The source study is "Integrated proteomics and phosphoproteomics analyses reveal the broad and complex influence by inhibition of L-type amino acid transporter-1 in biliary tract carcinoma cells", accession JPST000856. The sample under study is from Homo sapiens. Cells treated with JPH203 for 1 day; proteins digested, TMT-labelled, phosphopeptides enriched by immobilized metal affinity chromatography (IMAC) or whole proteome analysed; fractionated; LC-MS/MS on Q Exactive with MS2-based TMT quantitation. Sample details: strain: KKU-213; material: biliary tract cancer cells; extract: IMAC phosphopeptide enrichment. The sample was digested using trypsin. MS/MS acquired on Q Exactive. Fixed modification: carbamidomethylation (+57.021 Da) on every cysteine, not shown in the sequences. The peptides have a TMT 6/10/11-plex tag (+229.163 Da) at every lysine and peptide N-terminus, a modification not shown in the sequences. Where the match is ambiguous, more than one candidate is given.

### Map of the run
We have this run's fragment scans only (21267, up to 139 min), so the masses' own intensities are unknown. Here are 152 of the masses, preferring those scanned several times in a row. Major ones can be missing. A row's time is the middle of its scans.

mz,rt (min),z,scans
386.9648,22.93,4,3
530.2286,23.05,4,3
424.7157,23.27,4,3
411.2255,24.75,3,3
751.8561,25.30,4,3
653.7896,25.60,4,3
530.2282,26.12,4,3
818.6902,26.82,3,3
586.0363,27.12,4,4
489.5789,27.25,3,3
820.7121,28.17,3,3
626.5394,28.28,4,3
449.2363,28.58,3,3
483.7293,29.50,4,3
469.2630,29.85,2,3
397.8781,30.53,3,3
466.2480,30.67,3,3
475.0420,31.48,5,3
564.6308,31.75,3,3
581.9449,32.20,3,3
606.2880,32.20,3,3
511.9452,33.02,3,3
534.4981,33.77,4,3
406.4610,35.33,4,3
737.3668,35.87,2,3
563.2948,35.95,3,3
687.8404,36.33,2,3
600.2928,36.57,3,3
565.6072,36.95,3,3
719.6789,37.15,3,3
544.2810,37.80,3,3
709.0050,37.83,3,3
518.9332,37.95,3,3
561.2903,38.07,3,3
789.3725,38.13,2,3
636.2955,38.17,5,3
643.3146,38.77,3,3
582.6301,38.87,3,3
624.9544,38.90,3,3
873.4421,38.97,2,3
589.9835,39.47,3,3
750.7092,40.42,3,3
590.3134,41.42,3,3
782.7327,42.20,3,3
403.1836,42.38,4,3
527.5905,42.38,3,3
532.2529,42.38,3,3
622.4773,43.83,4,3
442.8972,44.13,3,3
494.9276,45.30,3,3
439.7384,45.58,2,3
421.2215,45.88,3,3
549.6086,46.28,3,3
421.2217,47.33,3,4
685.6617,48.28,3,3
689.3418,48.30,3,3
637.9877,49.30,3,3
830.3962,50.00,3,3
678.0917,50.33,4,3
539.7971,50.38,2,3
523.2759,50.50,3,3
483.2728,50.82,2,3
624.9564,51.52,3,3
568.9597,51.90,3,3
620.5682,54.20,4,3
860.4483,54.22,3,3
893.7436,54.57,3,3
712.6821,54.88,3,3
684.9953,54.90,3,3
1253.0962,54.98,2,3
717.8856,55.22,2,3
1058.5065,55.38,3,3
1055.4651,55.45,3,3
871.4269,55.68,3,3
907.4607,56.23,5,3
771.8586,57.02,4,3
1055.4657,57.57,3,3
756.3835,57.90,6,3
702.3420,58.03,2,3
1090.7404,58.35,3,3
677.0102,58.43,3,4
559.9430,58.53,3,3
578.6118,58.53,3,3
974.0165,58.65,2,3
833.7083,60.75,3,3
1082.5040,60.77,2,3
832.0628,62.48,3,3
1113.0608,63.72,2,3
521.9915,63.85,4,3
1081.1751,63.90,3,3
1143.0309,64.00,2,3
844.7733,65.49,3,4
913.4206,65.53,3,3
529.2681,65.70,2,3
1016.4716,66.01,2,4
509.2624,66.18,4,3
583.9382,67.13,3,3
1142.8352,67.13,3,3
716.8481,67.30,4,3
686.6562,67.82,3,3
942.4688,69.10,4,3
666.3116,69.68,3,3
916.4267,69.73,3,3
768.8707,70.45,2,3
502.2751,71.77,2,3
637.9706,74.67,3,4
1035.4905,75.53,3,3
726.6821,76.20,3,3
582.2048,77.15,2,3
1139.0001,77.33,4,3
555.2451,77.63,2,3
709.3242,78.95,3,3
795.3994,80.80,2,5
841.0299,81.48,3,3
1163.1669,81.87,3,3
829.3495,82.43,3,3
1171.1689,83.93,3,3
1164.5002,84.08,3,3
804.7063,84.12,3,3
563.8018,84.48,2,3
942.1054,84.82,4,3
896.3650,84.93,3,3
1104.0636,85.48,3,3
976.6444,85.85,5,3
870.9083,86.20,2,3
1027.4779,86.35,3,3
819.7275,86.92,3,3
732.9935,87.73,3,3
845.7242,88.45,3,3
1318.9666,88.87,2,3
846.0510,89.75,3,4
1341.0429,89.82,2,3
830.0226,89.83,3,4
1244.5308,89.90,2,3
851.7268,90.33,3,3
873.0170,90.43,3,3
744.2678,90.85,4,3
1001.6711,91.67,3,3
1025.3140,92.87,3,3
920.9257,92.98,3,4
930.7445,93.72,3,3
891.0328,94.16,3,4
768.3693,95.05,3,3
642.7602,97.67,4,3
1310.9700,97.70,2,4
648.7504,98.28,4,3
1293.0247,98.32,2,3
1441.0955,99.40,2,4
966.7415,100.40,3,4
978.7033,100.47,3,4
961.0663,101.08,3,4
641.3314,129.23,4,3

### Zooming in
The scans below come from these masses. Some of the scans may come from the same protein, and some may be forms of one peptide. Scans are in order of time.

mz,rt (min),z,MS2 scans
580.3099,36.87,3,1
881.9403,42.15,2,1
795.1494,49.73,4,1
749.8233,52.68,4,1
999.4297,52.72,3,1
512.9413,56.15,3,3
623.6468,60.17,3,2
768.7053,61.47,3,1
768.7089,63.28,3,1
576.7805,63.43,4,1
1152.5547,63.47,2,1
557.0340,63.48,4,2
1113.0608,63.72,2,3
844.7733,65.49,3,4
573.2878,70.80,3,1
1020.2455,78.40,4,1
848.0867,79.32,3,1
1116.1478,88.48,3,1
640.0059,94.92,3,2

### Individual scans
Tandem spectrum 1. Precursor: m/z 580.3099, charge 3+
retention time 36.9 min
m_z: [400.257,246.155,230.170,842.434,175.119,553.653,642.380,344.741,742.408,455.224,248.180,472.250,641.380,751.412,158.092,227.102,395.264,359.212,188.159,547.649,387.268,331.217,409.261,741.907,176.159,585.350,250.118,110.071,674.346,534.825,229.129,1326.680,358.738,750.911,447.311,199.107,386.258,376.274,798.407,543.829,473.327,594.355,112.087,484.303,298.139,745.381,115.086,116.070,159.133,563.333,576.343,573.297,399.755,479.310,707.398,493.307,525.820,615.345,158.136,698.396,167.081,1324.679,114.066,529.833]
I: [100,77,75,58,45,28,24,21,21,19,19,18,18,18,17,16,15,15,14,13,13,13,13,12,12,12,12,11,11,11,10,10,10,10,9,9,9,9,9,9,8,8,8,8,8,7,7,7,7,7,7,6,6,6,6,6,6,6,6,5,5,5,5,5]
Top hit: EKT(ph)PATTPEAR - secure
Source protein: THO complex subunit 2 (THOC2, Q8NI27)
Matched peaks: 112.09: Imm-R-NH3, 158.09: y1-NH3, 175.12: y1, 199.11: TP internal, 227.10: PE internal, 229.13: y2-NH3, 230.17: cleaved tag, 246.16: y2, 298.14: PEA internal, 331.22: a1, 358.74: b2^2, 359.21: b1, 400.26: b3-H3PO4^2, 455.22: y4-NH3, 472.25: y4, 484.30: b5-H3PO4^2, 534.83: b6-H3PO4^2, 547.65: parent-H3PO4^3, 573.30: y5, 585.35: b7-H3PO4^2, 674.35: y6, 698.40: b9-H3PO4^2, 745.38: y7, 842.43: y8

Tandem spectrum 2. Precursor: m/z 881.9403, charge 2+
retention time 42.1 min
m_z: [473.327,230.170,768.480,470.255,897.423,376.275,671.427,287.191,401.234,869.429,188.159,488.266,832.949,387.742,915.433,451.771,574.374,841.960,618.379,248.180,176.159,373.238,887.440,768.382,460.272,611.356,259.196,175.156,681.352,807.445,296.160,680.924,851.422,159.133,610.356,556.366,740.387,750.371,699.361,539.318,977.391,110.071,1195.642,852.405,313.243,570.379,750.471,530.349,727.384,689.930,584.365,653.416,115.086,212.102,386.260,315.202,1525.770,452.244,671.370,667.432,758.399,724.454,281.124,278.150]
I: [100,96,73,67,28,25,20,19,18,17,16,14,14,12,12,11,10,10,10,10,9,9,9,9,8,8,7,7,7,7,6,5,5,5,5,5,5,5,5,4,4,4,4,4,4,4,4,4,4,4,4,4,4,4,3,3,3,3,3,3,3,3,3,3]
Top hit: GNS(ph)PNSEPPTPK - uncertain; else GNSPNS(ph)EPPTPK - outside chance
Source protein: Protein PRRC2A (PRRC2A, P48634)
Matched peaks for the first candidate: 212.10: PN internal, 230.17: cleaved tag, 259.20: a1, 278.15: PPT-H2O internal, 287.19: b1, 296.16: PPT internal, 373.24: a2, 376.28: y1, 401.23: b2, 470.26: b3-H3PO4, 473.33: y2, 556.37: y3-H2O, 574.37: y3, 653.42: y4-H2O, 671.43: y4, 681.35: b5-H3PO4, 750.47: y5-H2O, 768.38: b6-H3PO4, 768.48: y5, 832.95: parent-H3PO4^2, 897.42: b7-H3PO4, 977.39: b7-H2O, 1195.64: y9

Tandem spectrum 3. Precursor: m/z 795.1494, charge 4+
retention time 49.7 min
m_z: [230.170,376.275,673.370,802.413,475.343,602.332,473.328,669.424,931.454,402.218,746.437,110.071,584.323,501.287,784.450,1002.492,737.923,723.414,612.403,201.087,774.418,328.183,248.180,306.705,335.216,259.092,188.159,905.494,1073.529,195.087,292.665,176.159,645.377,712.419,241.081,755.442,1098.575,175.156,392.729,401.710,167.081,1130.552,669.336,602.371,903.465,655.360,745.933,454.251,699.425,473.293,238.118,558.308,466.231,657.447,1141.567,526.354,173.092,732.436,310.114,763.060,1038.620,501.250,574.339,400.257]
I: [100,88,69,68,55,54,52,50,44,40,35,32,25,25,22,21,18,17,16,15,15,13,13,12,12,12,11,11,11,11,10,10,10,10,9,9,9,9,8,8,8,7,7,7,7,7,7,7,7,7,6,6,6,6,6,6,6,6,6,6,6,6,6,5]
Top hit: GDVTAEEAAGAS(ph)PAKANGQEN(deam)GHVK isolated at M+1 - probable
Source protein: MARCKS-related protein (MARCKSL1, P49006)
Matched peaks: 110.07: Imm-H, 173.09: TA internal, 195.09: GH internal, 201.09: AE internal, 230.17: cleaved tag, 241.08: EE-H2O internal, 259.09: EE internal, 306.71: y3^2, 310.11: N(deam)GH internal, 335.22: y4^2, 376.28: y1, 392.73: y5^2, 402.22: b2, 473.29: a3, 475.34: y2, 501.29: b3, 526.35: PAK internal, 574.34: a4, 584.32: b4-H2O, 602.33: b4, 612.40: y3, 645.38: a5, 655.36: b5-H2O, 669.42: y4, 673.37: b5, 774.42: a6, 784.45: y5, 802.41: b6, 903.47: a7, 931.45: b7, 1002.49: b8, 1073.53: b9, 1098.58: y8, 1130.55: b10

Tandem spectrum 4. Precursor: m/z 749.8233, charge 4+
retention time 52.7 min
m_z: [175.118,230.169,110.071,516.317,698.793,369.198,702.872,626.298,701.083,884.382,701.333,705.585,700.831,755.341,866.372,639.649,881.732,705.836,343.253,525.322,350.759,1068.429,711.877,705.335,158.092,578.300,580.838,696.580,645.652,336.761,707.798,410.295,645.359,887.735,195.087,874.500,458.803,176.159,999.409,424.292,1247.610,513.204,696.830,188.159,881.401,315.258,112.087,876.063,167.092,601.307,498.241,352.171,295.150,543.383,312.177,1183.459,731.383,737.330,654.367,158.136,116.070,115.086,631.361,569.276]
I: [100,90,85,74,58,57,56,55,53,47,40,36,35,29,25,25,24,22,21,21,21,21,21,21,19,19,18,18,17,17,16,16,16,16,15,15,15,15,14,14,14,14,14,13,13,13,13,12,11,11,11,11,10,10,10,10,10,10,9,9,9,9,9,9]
Top hit: LKFS(ph)DEEDGRDS(ph)DEEGAEGHR - secure
Source protein: Protein PRRC2A (PRRC2A, P48634)
Matched peaks: 110.07: Imm-H, 112.09: Imm-R-NH3, 158.09: y1-NH3, 167.09: GH-CO internal, 175.12: y1, 195.09: GH internal, 230.17: cleaved tag, 295.15: y2-NH3, 312.18: y2, 315.26: a1, 343.25: b1, 350.76: b2^2, 352.17: y3-NH3, 369.20: y3, 424.29: b3^2, 458.80: b4-H3PO4^2, 498.24: y4, 516.32: b5-H3PO4^2, 569.28: y5, 580.84: b6-H3PO4^2, 626.30: y6, 645.36: b7-H3PO4^2, 698.79: y13-H3PO4^2, 702.87: b8-H3PO4^2, 731.38: b9-H3PO4^2, 737.33: y7-H2O, 755.34: y7, 866.37: y8-H2O, 884.38: y8, 999.41: y9, 1068.43: y10-H3PO4, 1183.46: y11-H3PO4

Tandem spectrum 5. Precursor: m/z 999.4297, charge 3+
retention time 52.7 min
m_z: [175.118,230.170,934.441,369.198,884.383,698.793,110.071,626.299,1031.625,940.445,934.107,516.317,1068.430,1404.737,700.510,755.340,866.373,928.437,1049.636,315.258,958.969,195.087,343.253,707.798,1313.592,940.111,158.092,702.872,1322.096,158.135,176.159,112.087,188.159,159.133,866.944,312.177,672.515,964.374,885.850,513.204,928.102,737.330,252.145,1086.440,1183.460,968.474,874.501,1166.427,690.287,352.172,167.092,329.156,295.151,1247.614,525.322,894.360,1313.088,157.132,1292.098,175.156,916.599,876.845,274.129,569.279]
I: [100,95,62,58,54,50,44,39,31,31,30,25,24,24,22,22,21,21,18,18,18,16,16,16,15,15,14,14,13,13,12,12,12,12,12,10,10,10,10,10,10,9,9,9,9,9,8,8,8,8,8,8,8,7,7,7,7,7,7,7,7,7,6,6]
The same neutral mass as scan 4, in a different charge state and at about the same time. Shared peaks include that scan's b1, y1, y2, y3, y5, y6, y7 and y8.
Top hit: LKFS(ph)DEEDGRDS(ph)DEEGAEGHR - secure
Source protein: Protein PRRC2A (PRRC2A, P48634)
Matched peaks: 110.07: Imm-H, 112.09: Imm-R-NH3, 158.09: y1-NH3, 167.09: GH-CO internal, 175.12: y1, 195.09: GH internal, 230.17: cleaved tag, 295.15: y2-NH3, 312.18: y2, 315.26: a1, 329.16: DGR internal, 343.25: b1, 352.17: y3-NH3, 369.20: y3, 516.32: b5-H3PO4^2, 569.28: y5, 626.30: y6, 672.52: a2, 698.79: y13-H3PO4^2, 700.51: b2, 702.87: b8-H3PO4^2, 737.33: y7-H2O, 755.34: y7, 866.37: y8-H2O, 866.94: b11-H3PO4^2, 884.38: y8, 916.60: b4-H3PO4, 1031.63: b5-H3PO4, 1068.43: y10-H3PO4, 1183.46: y11-H3PO4, 1404.74: b8-H3PO4

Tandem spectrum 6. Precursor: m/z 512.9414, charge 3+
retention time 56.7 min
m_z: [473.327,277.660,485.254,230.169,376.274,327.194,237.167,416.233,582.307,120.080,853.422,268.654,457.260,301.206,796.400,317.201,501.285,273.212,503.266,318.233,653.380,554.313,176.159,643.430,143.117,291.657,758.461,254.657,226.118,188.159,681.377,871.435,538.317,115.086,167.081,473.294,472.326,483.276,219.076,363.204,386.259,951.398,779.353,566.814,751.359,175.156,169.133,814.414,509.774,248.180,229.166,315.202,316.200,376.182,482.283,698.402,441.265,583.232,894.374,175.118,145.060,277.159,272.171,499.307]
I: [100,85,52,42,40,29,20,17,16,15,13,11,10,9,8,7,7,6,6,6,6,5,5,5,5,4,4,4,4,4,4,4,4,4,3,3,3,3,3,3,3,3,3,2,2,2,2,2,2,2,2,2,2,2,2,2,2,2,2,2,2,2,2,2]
Top hit: ADS(ph)PVNGLPK isolated at M+1 - probable
Matched peaks: 230.17: cleaved tag, 237.17: y2^2, 273.21: a1, 301.21: b1, 376.27: y1, 416.23: b2, 473.33: y2, 485.25: b3-H3PO4, 582.31: b4-H3PO4, 583.23: b3, 643.43: y4, 681.38: b5-H3PO4, 751.36: a5, 779.35: b5

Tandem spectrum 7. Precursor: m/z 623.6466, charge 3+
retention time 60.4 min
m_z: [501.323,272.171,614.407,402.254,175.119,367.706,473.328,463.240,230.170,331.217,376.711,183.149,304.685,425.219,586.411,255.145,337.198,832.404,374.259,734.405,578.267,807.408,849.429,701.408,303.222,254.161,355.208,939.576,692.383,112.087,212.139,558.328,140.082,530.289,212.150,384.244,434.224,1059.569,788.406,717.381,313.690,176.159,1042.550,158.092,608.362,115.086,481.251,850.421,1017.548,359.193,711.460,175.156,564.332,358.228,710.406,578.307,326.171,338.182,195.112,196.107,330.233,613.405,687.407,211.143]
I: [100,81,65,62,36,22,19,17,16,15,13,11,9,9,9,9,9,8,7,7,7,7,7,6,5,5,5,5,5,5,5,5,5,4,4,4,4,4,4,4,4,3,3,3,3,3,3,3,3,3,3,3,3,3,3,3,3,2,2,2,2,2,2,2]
Top hit: TAVIPIN(deam)GS(ph)PRT(ph)PR - favoured; else TAVIPINGS(ph)PRT(ph)PR isolated at M+1 - outside chance
Source protein: Retinoblastoma-associated protein (RB1, P06400)
Matched peaks for the first candidate: 112.09: Imm-R-NH3, 158.09: y1-NH3, 175.12: y1, 183.15: IP-CO internal, 211.14: IP internal, 230.17: cleaved tag, 254.16: y2-H2O, 255.15: y2-NH3, 272.17: y2, 303.22: a1, 304.69: y5-H3PO4^2, 326.17: PIN(deam) internal, 331.22: b1, 355.21: y3-H3PO4, 374.26: a2, 384.24: b2-H2O, 402.25: b2, 473.33: a3, 501.32: b3, 586.41: a4, 608.36: y5-H3PO4, 614.41: b4, 711.46: b5, 939.58: b7

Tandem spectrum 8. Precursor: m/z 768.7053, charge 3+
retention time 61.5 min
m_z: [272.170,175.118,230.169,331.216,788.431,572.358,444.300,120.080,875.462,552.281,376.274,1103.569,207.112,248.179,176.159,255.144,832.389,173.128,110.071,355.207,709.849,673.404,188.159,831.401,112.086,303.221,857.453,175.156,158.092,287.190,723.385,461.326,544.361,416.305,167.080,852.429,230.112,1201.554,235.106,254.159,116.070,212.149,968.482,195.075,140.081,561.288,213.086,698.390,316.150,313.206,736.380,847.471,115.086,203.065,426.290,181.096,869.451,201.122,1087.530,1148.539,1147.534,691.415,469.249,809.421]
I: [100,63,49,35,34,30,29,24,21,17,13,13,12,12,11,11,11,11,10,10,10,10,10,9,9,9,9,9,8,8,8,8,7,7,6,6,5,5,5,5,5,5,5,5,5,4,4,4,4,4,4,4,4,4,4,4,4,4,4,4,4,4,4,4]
Top hit: TLQTDSIDSFETQRT(ph)PR - probable
Source protein: Retinoblastoma-associated protein (RB1, P06400)
Matched peaks: 112.09: Imm-R-NH3, 120.08: Imm-F, 158.09: y1-NH3, 173.13: SI-CO internal, 175.12: y1, 201.12: SI internal, 203.07: DS internal, 207.11: SF-CO internal, 230.11: QT internal, 230.17: cleaved tag, 235.11: SF internal, 254.16: y2-H2O, 255.14: y2-NH3, 272.17: y2, 303.22: a1, 316.15: DSI internal, 331.22: b1, 355.21: y3-H3PO4, 416.31: a2, 426.29: b2-H2O, 444.30: b2, 544.36: a3, 552.28: y9-H3PO4^2, 572.36: b3, 673.40: b4, 709.85: y12-H3PO4^2, 788.43: b5, 847.47: a6, 857.45: b6-H2O, 869.45: y7-H3PO4, 875.46: b6, 1103.57: b8

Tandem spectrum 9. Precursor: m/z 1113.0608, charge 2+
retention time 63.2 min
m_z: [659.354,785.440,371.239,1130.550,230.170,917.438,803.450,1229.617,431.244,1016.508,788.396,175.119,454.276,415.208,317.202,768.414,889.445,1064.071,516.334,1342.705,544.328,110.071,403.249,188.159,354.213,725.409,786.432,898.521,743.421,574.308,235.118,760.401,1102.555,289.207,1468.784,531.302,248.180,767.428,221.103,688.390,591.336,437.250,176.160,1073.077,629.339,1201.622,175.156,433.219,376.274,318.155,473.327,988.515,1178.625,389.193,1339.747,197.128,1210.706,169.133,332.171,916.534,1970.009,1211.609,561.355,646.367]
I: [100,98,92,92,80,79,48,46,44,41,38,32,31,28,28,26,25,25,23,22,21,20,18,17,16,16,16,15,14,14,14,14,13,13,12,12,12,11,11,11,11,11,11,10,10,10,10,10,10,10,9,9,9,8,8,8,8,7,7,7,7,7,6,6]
Top hit: SNLDEEVNVIPPHT(ph)PVR - secure
Source protein: Retinoblastoma-associated protein (RB1, P06400)
Matched peaks: 110.07: Imm-H, 169.13: PV-CO internal, 175.12: y1, 197.13: PV internal, 230.17: cleaved tag, 235.12: PH internal, 289.21: a1, 317.20: b1, 332.17: PPH internal, 354.21: y3-NH3, 371.24: y3, 403.25: a2, 431.24: b2, 454.28: y4-H3PO4, 516.33: a3, 544.33: b3, 591.34: y5-H3PO4, 659.35: b4, 688.39: y6-H3PO4, 760.40: a5, 785.44: y7-H3PO4, 788.40: b5, 889.45: a6, 898.52: y8-H3PO4, 917.44: b6, 988.52: a7, 1016.51: b7, 1064.07: parent-H3PO4^2, 1102.56: a8, 1130.55: b8, 1201.62: a9, 1210.71: y11-H3PO4, 1211.61: b9-H2O, 1229.62: b9, 1339.75: y12-H3PO4, 1342.71: b10, 1468.78: y13-H3PO4

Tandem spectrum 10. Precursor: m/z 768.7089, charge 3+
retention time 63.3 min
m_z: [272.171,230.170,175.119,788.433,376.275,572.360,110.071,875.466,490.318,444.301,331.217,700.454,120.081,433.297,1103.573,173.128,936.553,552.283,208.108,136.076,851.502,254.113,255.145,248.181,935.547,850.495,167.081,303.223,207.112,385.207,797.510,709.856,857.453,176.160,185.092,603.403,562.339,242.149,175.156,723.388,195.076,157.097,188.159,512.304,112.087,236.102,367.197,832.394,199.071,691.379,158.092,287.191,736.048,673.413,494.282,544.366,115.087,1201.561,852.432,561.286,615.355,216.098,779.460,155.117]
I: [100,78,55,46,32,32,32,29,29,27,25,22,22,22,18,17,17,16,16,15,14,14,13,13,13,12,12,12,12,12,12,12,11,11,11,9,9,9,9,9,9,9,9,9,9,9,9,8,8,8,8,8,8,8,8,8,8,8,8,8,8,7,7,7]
Same precursor as scan 8, but 2 min later. Recurring here: that scan's b2, b3, b4, b5, b6, b8, y1 and y2.
Top hit: TLQTDSIDSFETQRT(ph)PR - probable; else TLQTDSIDSFET(ph)QRTPR - outside chance
Source protein: Retinoblastoma-associated protein (RB1, P06400)
Matched peaks for the first candidate: 112.09: Imm-R-NH3, 120.08: Imm-F, 158.09: y1-NH3, 175.12: y1, 230.17: cleaved tag, 242.15: LQ internal, 255.15: y2-NH3, 272.17: y2, 303.22: a1, 331.22: b1, 444.30: b2, 544.37: a3, 552.28: y9-H3PO4^2, 572.36: b3, 673.41: b4, 709.86: y12-H3PO4^2, 736.05: parent-H3PO4^3, 788.43: b5, 857.45: b6-H2O, 875.47: b6, 1103.57: b8

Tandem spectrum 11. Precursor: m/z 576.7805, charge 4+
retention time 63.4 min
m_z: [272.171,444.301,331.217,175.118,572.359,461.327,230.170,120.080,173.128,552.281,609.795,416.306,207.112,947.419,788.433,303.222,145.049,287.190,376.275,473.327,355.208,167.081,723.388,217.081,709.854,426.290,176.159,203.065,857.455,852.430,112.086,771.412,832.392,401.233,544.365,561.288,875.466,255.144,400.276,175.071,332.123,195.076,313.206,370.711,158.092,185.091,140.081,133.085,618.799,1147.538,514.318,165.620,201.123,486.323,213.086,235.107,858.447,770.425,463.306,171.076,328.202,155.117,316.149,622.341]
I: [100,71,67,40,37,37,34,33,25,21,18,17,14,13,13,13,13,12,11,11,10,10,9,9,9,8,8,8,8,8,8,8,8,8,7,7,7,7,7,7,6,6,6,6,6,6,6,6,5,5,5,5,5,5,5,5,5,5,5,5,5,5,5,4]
Same neutral mass as scan 8, at another charge, but 2 min later. Shared peaks include scan 8's b1, b2, b3, b5, b6, y1 and y2.
Top hit: TLQTDSIDSFETQRT(ph)PR - probable
Source protein: Retinoblastoma-associated protein (RB1, P06400)
Matched peaks: 112.09: Imm-R-NH3, 120.08: Imm-F, 158.09: y1-NH3, 173.13: SI-CO internal, 175.07: DS-CO internal, 175.12: y1, 201.12: SI internal, 203.07: DS internal, 207.11: SF-CO internal, 217.08: TD internal, 230.17: cleaved tag, 235.11: SF internal, 255.14: y2-NH3, 272.17: y2, 303.22: a1, 316.15: DSI internal, 331.22: b1, 355.21: y3-H3PO4, 370.71: y6-H3PO4^2, 416.31: a2, 426.29: b2-H2O, 444.30: b2, 544.37: a3, 552.28: parent-H3PO4^4, 572.36: b3, 609.80: y10-H3PO4^2, 709.85: y12-H3PO4^2, 770.43: b5-H2O, 771.41: b5-NH3, 788.43: b5, 857.46: b6-H2O, 875.47: b6

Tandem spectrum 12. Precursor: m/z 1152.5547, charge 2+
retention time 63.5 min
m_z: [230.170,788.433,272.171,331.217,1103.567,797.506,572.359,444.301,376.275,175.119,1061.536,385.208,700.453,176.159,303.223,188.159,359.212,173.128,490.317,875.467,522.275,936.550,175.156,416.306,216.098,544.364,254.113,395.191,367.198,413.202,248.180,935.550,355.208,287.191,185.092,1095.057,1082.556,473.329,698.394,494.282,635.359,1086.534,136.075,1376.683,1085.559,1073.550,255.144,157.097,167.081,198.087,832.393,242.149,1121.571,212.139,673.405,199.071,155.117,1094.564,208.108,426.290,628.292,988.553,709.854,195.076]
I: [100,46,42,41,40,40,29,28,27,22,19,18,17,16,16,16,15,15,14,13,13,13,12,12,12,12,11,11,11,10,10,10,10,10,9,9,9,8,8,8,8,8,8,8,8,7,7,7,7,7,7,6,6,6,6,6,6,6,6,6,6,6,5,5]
Same neutral mass as scan 8, at another charge, but 2 min later. Recurring here: scan 8's b2, b3, b4, b5, b6, b8, y1 and y2.
Top hit: TLQTDSIDSFETQRT(ph)PR - probable
Source protein: Retinoblastoma-associated protein (RB1, P06400)
Matched peaks: 175.12: y1, 230.17: cleaved tag, 255.14: y2-NH3, 272.17: y2, 303.22: a1, 331.22: b1, 355.21: y3-H3PO4, 416.31: a2, 426.29: b2-H2O, 444.30: b2, 544.36: a3, 572.36: b3, 673.41: b4, 709.85: y12-H3PO4^2, 788.43: b5, 875.47: b6, 988.55: b7, 1085.56: b8-H2O, 1103.57: b8

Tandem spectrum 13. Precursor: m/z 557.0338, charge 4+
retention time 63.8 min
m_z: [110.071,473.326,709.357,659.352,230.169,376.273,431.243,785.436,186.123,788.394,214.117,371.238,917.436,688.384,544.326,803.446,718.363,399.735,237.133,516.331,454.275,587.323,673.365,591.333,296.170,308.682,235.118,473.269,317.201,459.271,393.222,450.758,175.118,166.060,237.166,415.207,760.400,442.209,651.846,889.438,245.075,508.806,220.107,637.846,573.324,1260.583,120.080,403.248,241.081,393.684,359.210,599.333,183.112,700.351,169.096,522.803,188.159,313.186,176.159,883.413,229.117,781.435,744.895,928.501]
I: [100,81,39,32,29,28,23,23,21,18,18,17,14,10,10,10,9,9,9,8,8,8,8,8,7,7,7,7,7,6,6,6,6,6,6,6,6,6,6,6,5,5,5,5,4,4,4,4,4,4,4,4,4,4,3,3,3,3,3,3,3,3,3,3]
The same neutral mass as scan 9, in a different charge state. Shared peaks include scan 9's b1, b2, b3, b4, b5, b6, y1 and y3.
Top hit: SNLDEEVNVIPPHT(ph)PVR - secure
Source protein: Retinoblastoma-associated protein (RB1, P06400)
Matched peaks: 110.07: Imm-H, 175.12: y1, 186.12: y3^2, 214.12: VN internal, 229.12: LD internal, 230.17: cleaved tag, 235.12: PH internal, 245.08: DE internal, 296.17: y5-H3PO4^2, 313.19: VNV internal, 317.20: b1, 371.24: y3, 393.22: y7-H3PO4^2, 393.68: y6^2, 403.25: a2, 431.24: b2, 442.21: y7^2, 454.28: y4-H3PO4, 516.33: a3, 544.33: b3, 591.33: y5-H3PO4, 659.35: b4, 688.38: y6-H3PO4, 760.40: a5, 785.44: y7-H3PO4, 788.39: b5, 883.41: y7, 889.44: a6, 917.44: b6

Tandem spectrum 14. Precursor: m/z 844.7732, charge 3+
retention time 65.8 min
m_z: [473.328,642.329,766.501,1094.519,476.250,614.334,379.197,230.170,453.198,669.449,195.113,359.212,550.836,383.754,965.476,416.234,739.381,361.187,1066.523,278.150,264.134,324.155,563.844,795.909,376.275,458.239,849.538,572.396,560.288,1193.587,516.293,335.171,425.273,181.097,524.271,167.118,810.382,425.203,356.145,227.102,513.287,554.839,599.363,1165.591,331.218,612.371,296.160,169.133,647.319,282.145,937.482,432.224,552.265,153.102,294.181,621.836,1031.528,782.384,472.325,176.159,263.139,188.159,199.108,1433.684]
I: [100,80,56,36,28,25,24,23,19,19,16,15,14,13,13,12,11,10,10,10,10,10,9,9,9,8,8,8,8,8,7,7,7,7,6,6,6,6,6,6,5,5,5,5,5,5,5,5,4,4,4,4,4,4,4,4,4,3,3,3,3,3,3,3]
Top hit: EGPEPPEEVPPPTT(ph)PPVPK - secure
Source protein: Protein PRRC2A (PRRC2A, P48634)
Matched peaks: 167.12: PP-CO internal, 181.10: PT-H2O internal, 195.11: PP internal, 199.11: PT internal, 227.10: PE internal, 230.17: cleaved tag, 278.15: PPT-H2O internal, 294.18: VPP internal, 296.16: PPT internal, 324.16: PEP internal, 331.22: a1, 356.15: PEE internal, 359.21: b1, 376.28: y1, 383.75: y5^2, 416.23: b2, 425.27: y6-H3PO4^2, 453.20: EPPE internal, 473.33: y2, 513.29: b3, 552.27: PPEEV internal, 572.40: y3, 614.33: a4, 621.84: y9^2, 642.33: b4, 669.45: y4, 739.38: b5, 766.50: y5, 849.54: y6-H3PO4, 937.48: y15-NH3^2, 965.48: b7, 1031.53: y7-NH3, 1066.52: a8, 1094.52: b8, 1165.59: a9, 1193.59: b9

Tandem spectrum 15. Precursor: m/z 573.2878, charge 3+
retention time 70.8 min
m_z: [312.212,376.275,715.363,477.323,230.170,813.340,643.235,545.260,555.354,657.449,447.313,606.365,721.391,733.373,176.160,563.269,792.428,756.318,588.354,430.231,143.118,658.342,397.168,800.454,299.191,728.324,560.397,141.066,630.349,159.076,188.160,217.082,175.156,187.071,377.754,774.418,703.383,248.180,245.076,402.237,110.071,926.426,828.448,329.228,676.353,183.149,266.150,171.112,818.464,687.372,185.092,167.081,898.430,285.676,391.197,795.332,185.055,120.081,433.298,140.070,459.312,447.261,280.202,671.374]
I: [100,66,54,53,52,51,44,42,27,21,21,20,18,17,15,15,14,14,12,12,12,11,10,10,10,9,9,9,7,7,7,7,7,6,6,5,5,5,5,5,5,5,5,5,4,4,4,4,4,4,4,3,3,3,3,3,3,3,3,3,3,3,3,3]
Top hit: S(ph)MDLGIADETK - secure
Source protein: Partitioning defective 3 homolog (PARD3, Q8TEW0)
Matched peaks: 143.12: LG-CO internal, 159.08: AD-CO internal, 171.11: LG internal, 187.07: AD internal, 217.08: DE-CO internal, 230.17: cleaved tag, 245.08: DE internal, 376.28: y1, 397.17: b1, 430.23: b2-H3PO4, 459.31: y2-H2O, 477.32: y2, 545.26: b3-H3PO4, 588.35: y3-H2O, 606.37: y3, 643.24: b3, 658.34: b4-H3PO4, 703.38: y4-H2O, 715.36: b5-H3PO4, 721.39: y4, 728.32: a4, 756.32: b4, 774.42: y5-H2O, 792.43: y5, 795.33: b5-H2O, 813.34: b5, 828.45: b6-H3PO4, 898.43: a6, 926.43: b6

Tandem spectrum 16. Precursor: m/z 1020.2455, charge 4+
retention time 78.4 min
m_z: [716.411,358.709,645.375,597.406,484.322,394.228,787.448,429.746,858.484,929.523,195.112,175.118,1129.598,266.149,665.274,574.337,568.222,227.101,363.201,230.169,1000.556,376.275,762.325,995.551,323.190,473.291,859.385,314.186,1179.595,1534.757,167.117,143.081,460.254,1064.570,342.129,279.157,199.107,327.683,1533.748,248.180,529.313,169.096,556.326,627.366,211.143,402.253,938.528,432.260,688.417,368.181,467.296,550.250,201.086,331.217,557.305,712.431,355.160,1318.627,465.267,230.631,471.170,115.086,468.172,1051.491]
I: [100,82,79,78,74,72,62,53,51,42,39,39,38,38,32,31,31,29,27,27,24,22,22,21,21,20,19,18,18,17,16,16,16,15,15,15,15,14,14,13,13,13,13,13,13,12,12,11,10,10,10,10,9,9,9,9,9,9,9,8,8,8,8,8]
Top hit: TAATAAAAAAEPPAPPPPPPPEEDPEQDS(ph)GPEDLPLVR - secure
Source protein: Retinoblastoma-associated protein (RB1, P06400)
Matched peaks: 115.09: AA-CO internal, 143.08: AA internal, 167.12: PP-CO internal, 169.10: PA internal, 175.12: y1, 195.11: PP internal, 199.11: EP-CO internal, 201.09: AE internal, 211.14: LP internal, 227.10: EP internal, 230.17: cleaved tag, 266.15: PPA internal, 331.22: b1, 342.13: EDP internal, 355.16: PEQ internal, 363.20: PPAP internal, 402.25: b2, 460.25: PPAPP internal, 467.30: y4-NH3, 471.17: PEED internal, 473.29: b3, 484.32: y4, 550.25: PPPEE internal, 556.33: b4-H2O, 557.31: PPAPPP internal, 568.22: PPEED internal, 574.34: b4, 597.41: y5, 627.37: b5-H2O, 645.38: b5, 665.27: PPPEED internal, 688.42: a6, 712.43: y6, 716.41: b6, 787.45: b7, 858.48: b8, 929.52: b9, 938.53: y8, 995.55: y9, 1000.56: b10, 1064.57: y10-H3PO4, 1129.60: b11, 1179.60: y11-H3PO4, 1533.75: y14-H3PO4, 1534.76: y14-H3PO4 isotope

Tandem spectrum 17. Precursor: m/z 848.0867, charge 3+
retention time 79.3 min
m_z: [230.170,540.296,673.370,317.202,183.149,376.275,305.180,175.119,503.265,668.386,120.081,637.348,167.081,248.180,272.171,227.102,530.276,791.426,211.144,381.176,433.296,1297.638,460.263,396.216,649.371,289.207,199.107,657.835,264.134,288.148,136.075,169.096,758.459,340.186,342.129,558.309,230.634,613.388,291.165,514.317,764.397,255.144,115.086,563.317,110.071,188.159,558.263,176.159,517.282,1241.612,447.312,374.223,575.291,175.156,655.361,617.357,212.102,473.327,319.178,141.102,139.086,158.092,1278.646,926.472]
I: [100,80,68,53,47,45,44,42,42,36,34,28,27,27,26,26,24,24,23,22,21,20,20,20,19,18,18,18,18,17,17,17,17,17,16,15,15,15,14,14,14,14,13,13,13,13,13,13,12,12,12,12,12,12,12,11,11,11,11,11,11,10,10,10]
Top hit: SPGS(ph)PPGPELPIETALDDRER - probable
Source protein: Partitioning defective 3 homolog (PARD3, Q8TEW0)
Matched peaks: 158.09: y1-NH3, 175.12: y1, 230.17: cleaved tag, 230.63: y3^2, 288.15: y4^2, 289.21: a1, 317.20: b1, 340.19: PEL internal, 381.18: PGPE internal, 460.26: y3, 540.30: b4-H3PO4, 558.26: y4-NH3, 575.29: y4, 637.35: b5-H3PO4, 657.84: y11^2, 791.43: b7-H3PO4, 1297.64: y11-NH3

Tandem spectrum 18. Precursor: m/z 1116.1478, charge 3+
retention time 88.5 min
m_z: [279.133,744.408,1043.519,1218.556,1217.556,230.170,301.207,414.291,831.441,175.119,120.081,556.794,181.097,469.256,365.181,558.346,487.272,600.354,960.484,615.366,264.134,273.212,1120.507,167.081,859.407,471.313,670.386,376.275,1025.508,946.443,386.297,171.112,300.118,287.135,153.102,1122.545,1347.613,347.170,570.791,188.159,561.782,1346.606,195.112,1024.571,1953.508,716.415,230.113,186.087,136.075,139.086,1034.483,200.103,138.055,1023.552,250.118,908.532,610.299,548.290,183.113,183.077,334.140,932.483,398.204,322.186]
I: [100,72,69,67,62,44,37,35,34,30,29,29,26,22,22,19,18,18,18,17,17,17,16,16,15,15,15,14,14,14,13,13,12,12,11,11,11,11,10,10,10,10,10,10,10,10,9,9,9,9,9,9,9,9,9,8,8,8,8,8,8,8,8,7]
Top hit: AIGSGESET(ph)PPST(ph)PTAQEPSSSGGFEFFR - uncertain; else AIGSGESET(ph)PPSTPT(ph)AQEPSSSGGFEFFR - outside chance; else AIGSGESET(ph)PPS(ph)TPTAQEPSSSGGFEFFR - outside chance
Source protein: Guanine nucleotide exchange factor subunit RIC1 (RIC1, Q4ADV7)
Matched peaks for the first candidate: 120.08: Imm-F, 171.11: IG internal, 175.12: y1, 195.11: PP internal, 200.10: AQ internal, 230.17: cleaved tag, 273.21: a1, 301.21: b1, 322.19: y2, 334.14: GFE internal, 386.30: a2, 398.20: PTAQ internal, 414.29: b2, 469.26: y3, 471.31: b3, 558.35: b4, 615.37: b5, 716.42: a6, 744.41: b6, 831.44: b7, 859.41: y7, 932.48: a8, 946.44: y8, 960.48: b8, 1043.52: b9-H3PO4, 1120.51: y10, 1217.56: y11, 1218.56: y11 isotope, 1346.61: y12, 1347.61: y12 isotope

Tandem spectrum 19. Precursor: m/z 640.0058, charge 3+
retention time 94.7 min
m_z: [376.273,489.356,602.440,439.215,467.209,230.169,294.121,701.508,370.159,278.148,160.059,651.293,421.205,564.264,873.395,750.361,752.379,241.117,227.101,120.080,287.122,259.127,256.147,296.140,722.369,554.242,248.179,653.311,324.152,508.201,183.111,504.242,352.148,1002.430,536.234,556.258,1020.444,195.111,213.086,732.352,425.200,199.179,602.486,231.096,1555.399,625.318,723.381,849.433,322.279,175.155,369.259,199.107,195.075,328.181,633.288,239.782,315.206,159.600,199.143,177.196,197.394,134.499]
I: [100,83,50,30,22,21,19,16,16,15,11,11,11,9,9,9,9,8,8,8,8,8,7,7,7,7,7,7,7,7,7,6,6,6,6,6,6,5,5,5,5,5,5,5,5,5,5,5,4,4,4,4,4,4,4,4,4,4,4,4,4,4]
Top hit: no reliable match

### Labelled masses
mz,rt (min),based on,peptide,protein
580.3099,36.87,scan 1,EKT(ph)PATTPEAR,THOC2
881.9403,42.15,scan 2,GNS(ph)PNSEPPTPK (site uncertain),PRRC2A
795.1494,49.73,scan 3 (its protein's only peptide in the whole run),GDVTAEEAAGAS(ph)PAKANGQEN(deam)GHVK isolated at M+1,MARCKSL1 (rests on one peptide)
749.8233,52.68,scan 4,LKFS(ph)DEEDGRDS(ph)DEEGAEGHR,PRRC2A
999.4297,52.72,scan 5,LKFS(ph)DEEDGRDS(ph)DEEGAEGHR,PRRC2A
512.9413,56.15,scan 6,ADS(ph)PVNGLPK isolated at M+1,-
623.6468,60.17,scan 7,TAVIPIN(deam)GS(ph)PRT(ph)PR (uncertain),RB1
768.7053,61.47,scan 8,TLQTDSIDSFETQRT(ph)PR,RB1
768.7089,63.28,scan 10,TLQTDSIDSFETQRT(ph)PR (site uncertain),RB1
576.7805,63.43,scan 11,TLQTDSIDSFETQRT(ph)PR,RB1
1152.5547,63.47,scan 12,TLQTDSIDSFETQRT(ph)PR,RB1
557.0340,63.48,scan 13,SNLDEEVNVIPPHT(ph)PVR,RB1
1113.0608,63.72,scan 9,SNLDEEVNVIPPHT(ph)PVR,RB1
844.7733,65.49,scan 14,EGPEPPEEVPPPTT(ph)PPVPK,PRRC2A
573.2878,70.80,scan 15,S(ph)MDLGIADETK,PARD3
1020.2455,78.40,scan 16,TAATAAAAAAEPPAPPPPPPPEEDPEQDS(ph)GPEDLPLVR,RB1
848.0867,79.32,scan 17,SPGS(ph)PPGPELPIETALDDRER,PARD3
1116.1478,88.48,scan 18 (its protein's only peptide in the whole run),AIGSGESET(ph)PPST(ph)PTAQEPSSSGGFEFFR (site uncertain),RIC1 (rests on one peptide)
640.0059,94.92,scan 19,unknown,-

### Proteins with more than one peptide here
- Scans 2, 4, 5 and 14: 3 peptides of Protein PRRC2A (PRRC2A, P48634). These scans cover residues 339-359, 378-389 and 597-615 of its 2157 residues.
- Scans 7, 8, 9, 10, 11, 12, 13 and 16: 4 peptides of Retinoblastoma-associated protein (RB1, P06400). These scans cover residues 9-46, 241-254, 342-358 and 360-376 of its 928 residues.
- Scans 15 and 17: 2 peptides of Partitioning defective 3 homolog (PARD3, Q8TEW0). These scans cover residues 692-712 and 852-862 of its 1356 residues.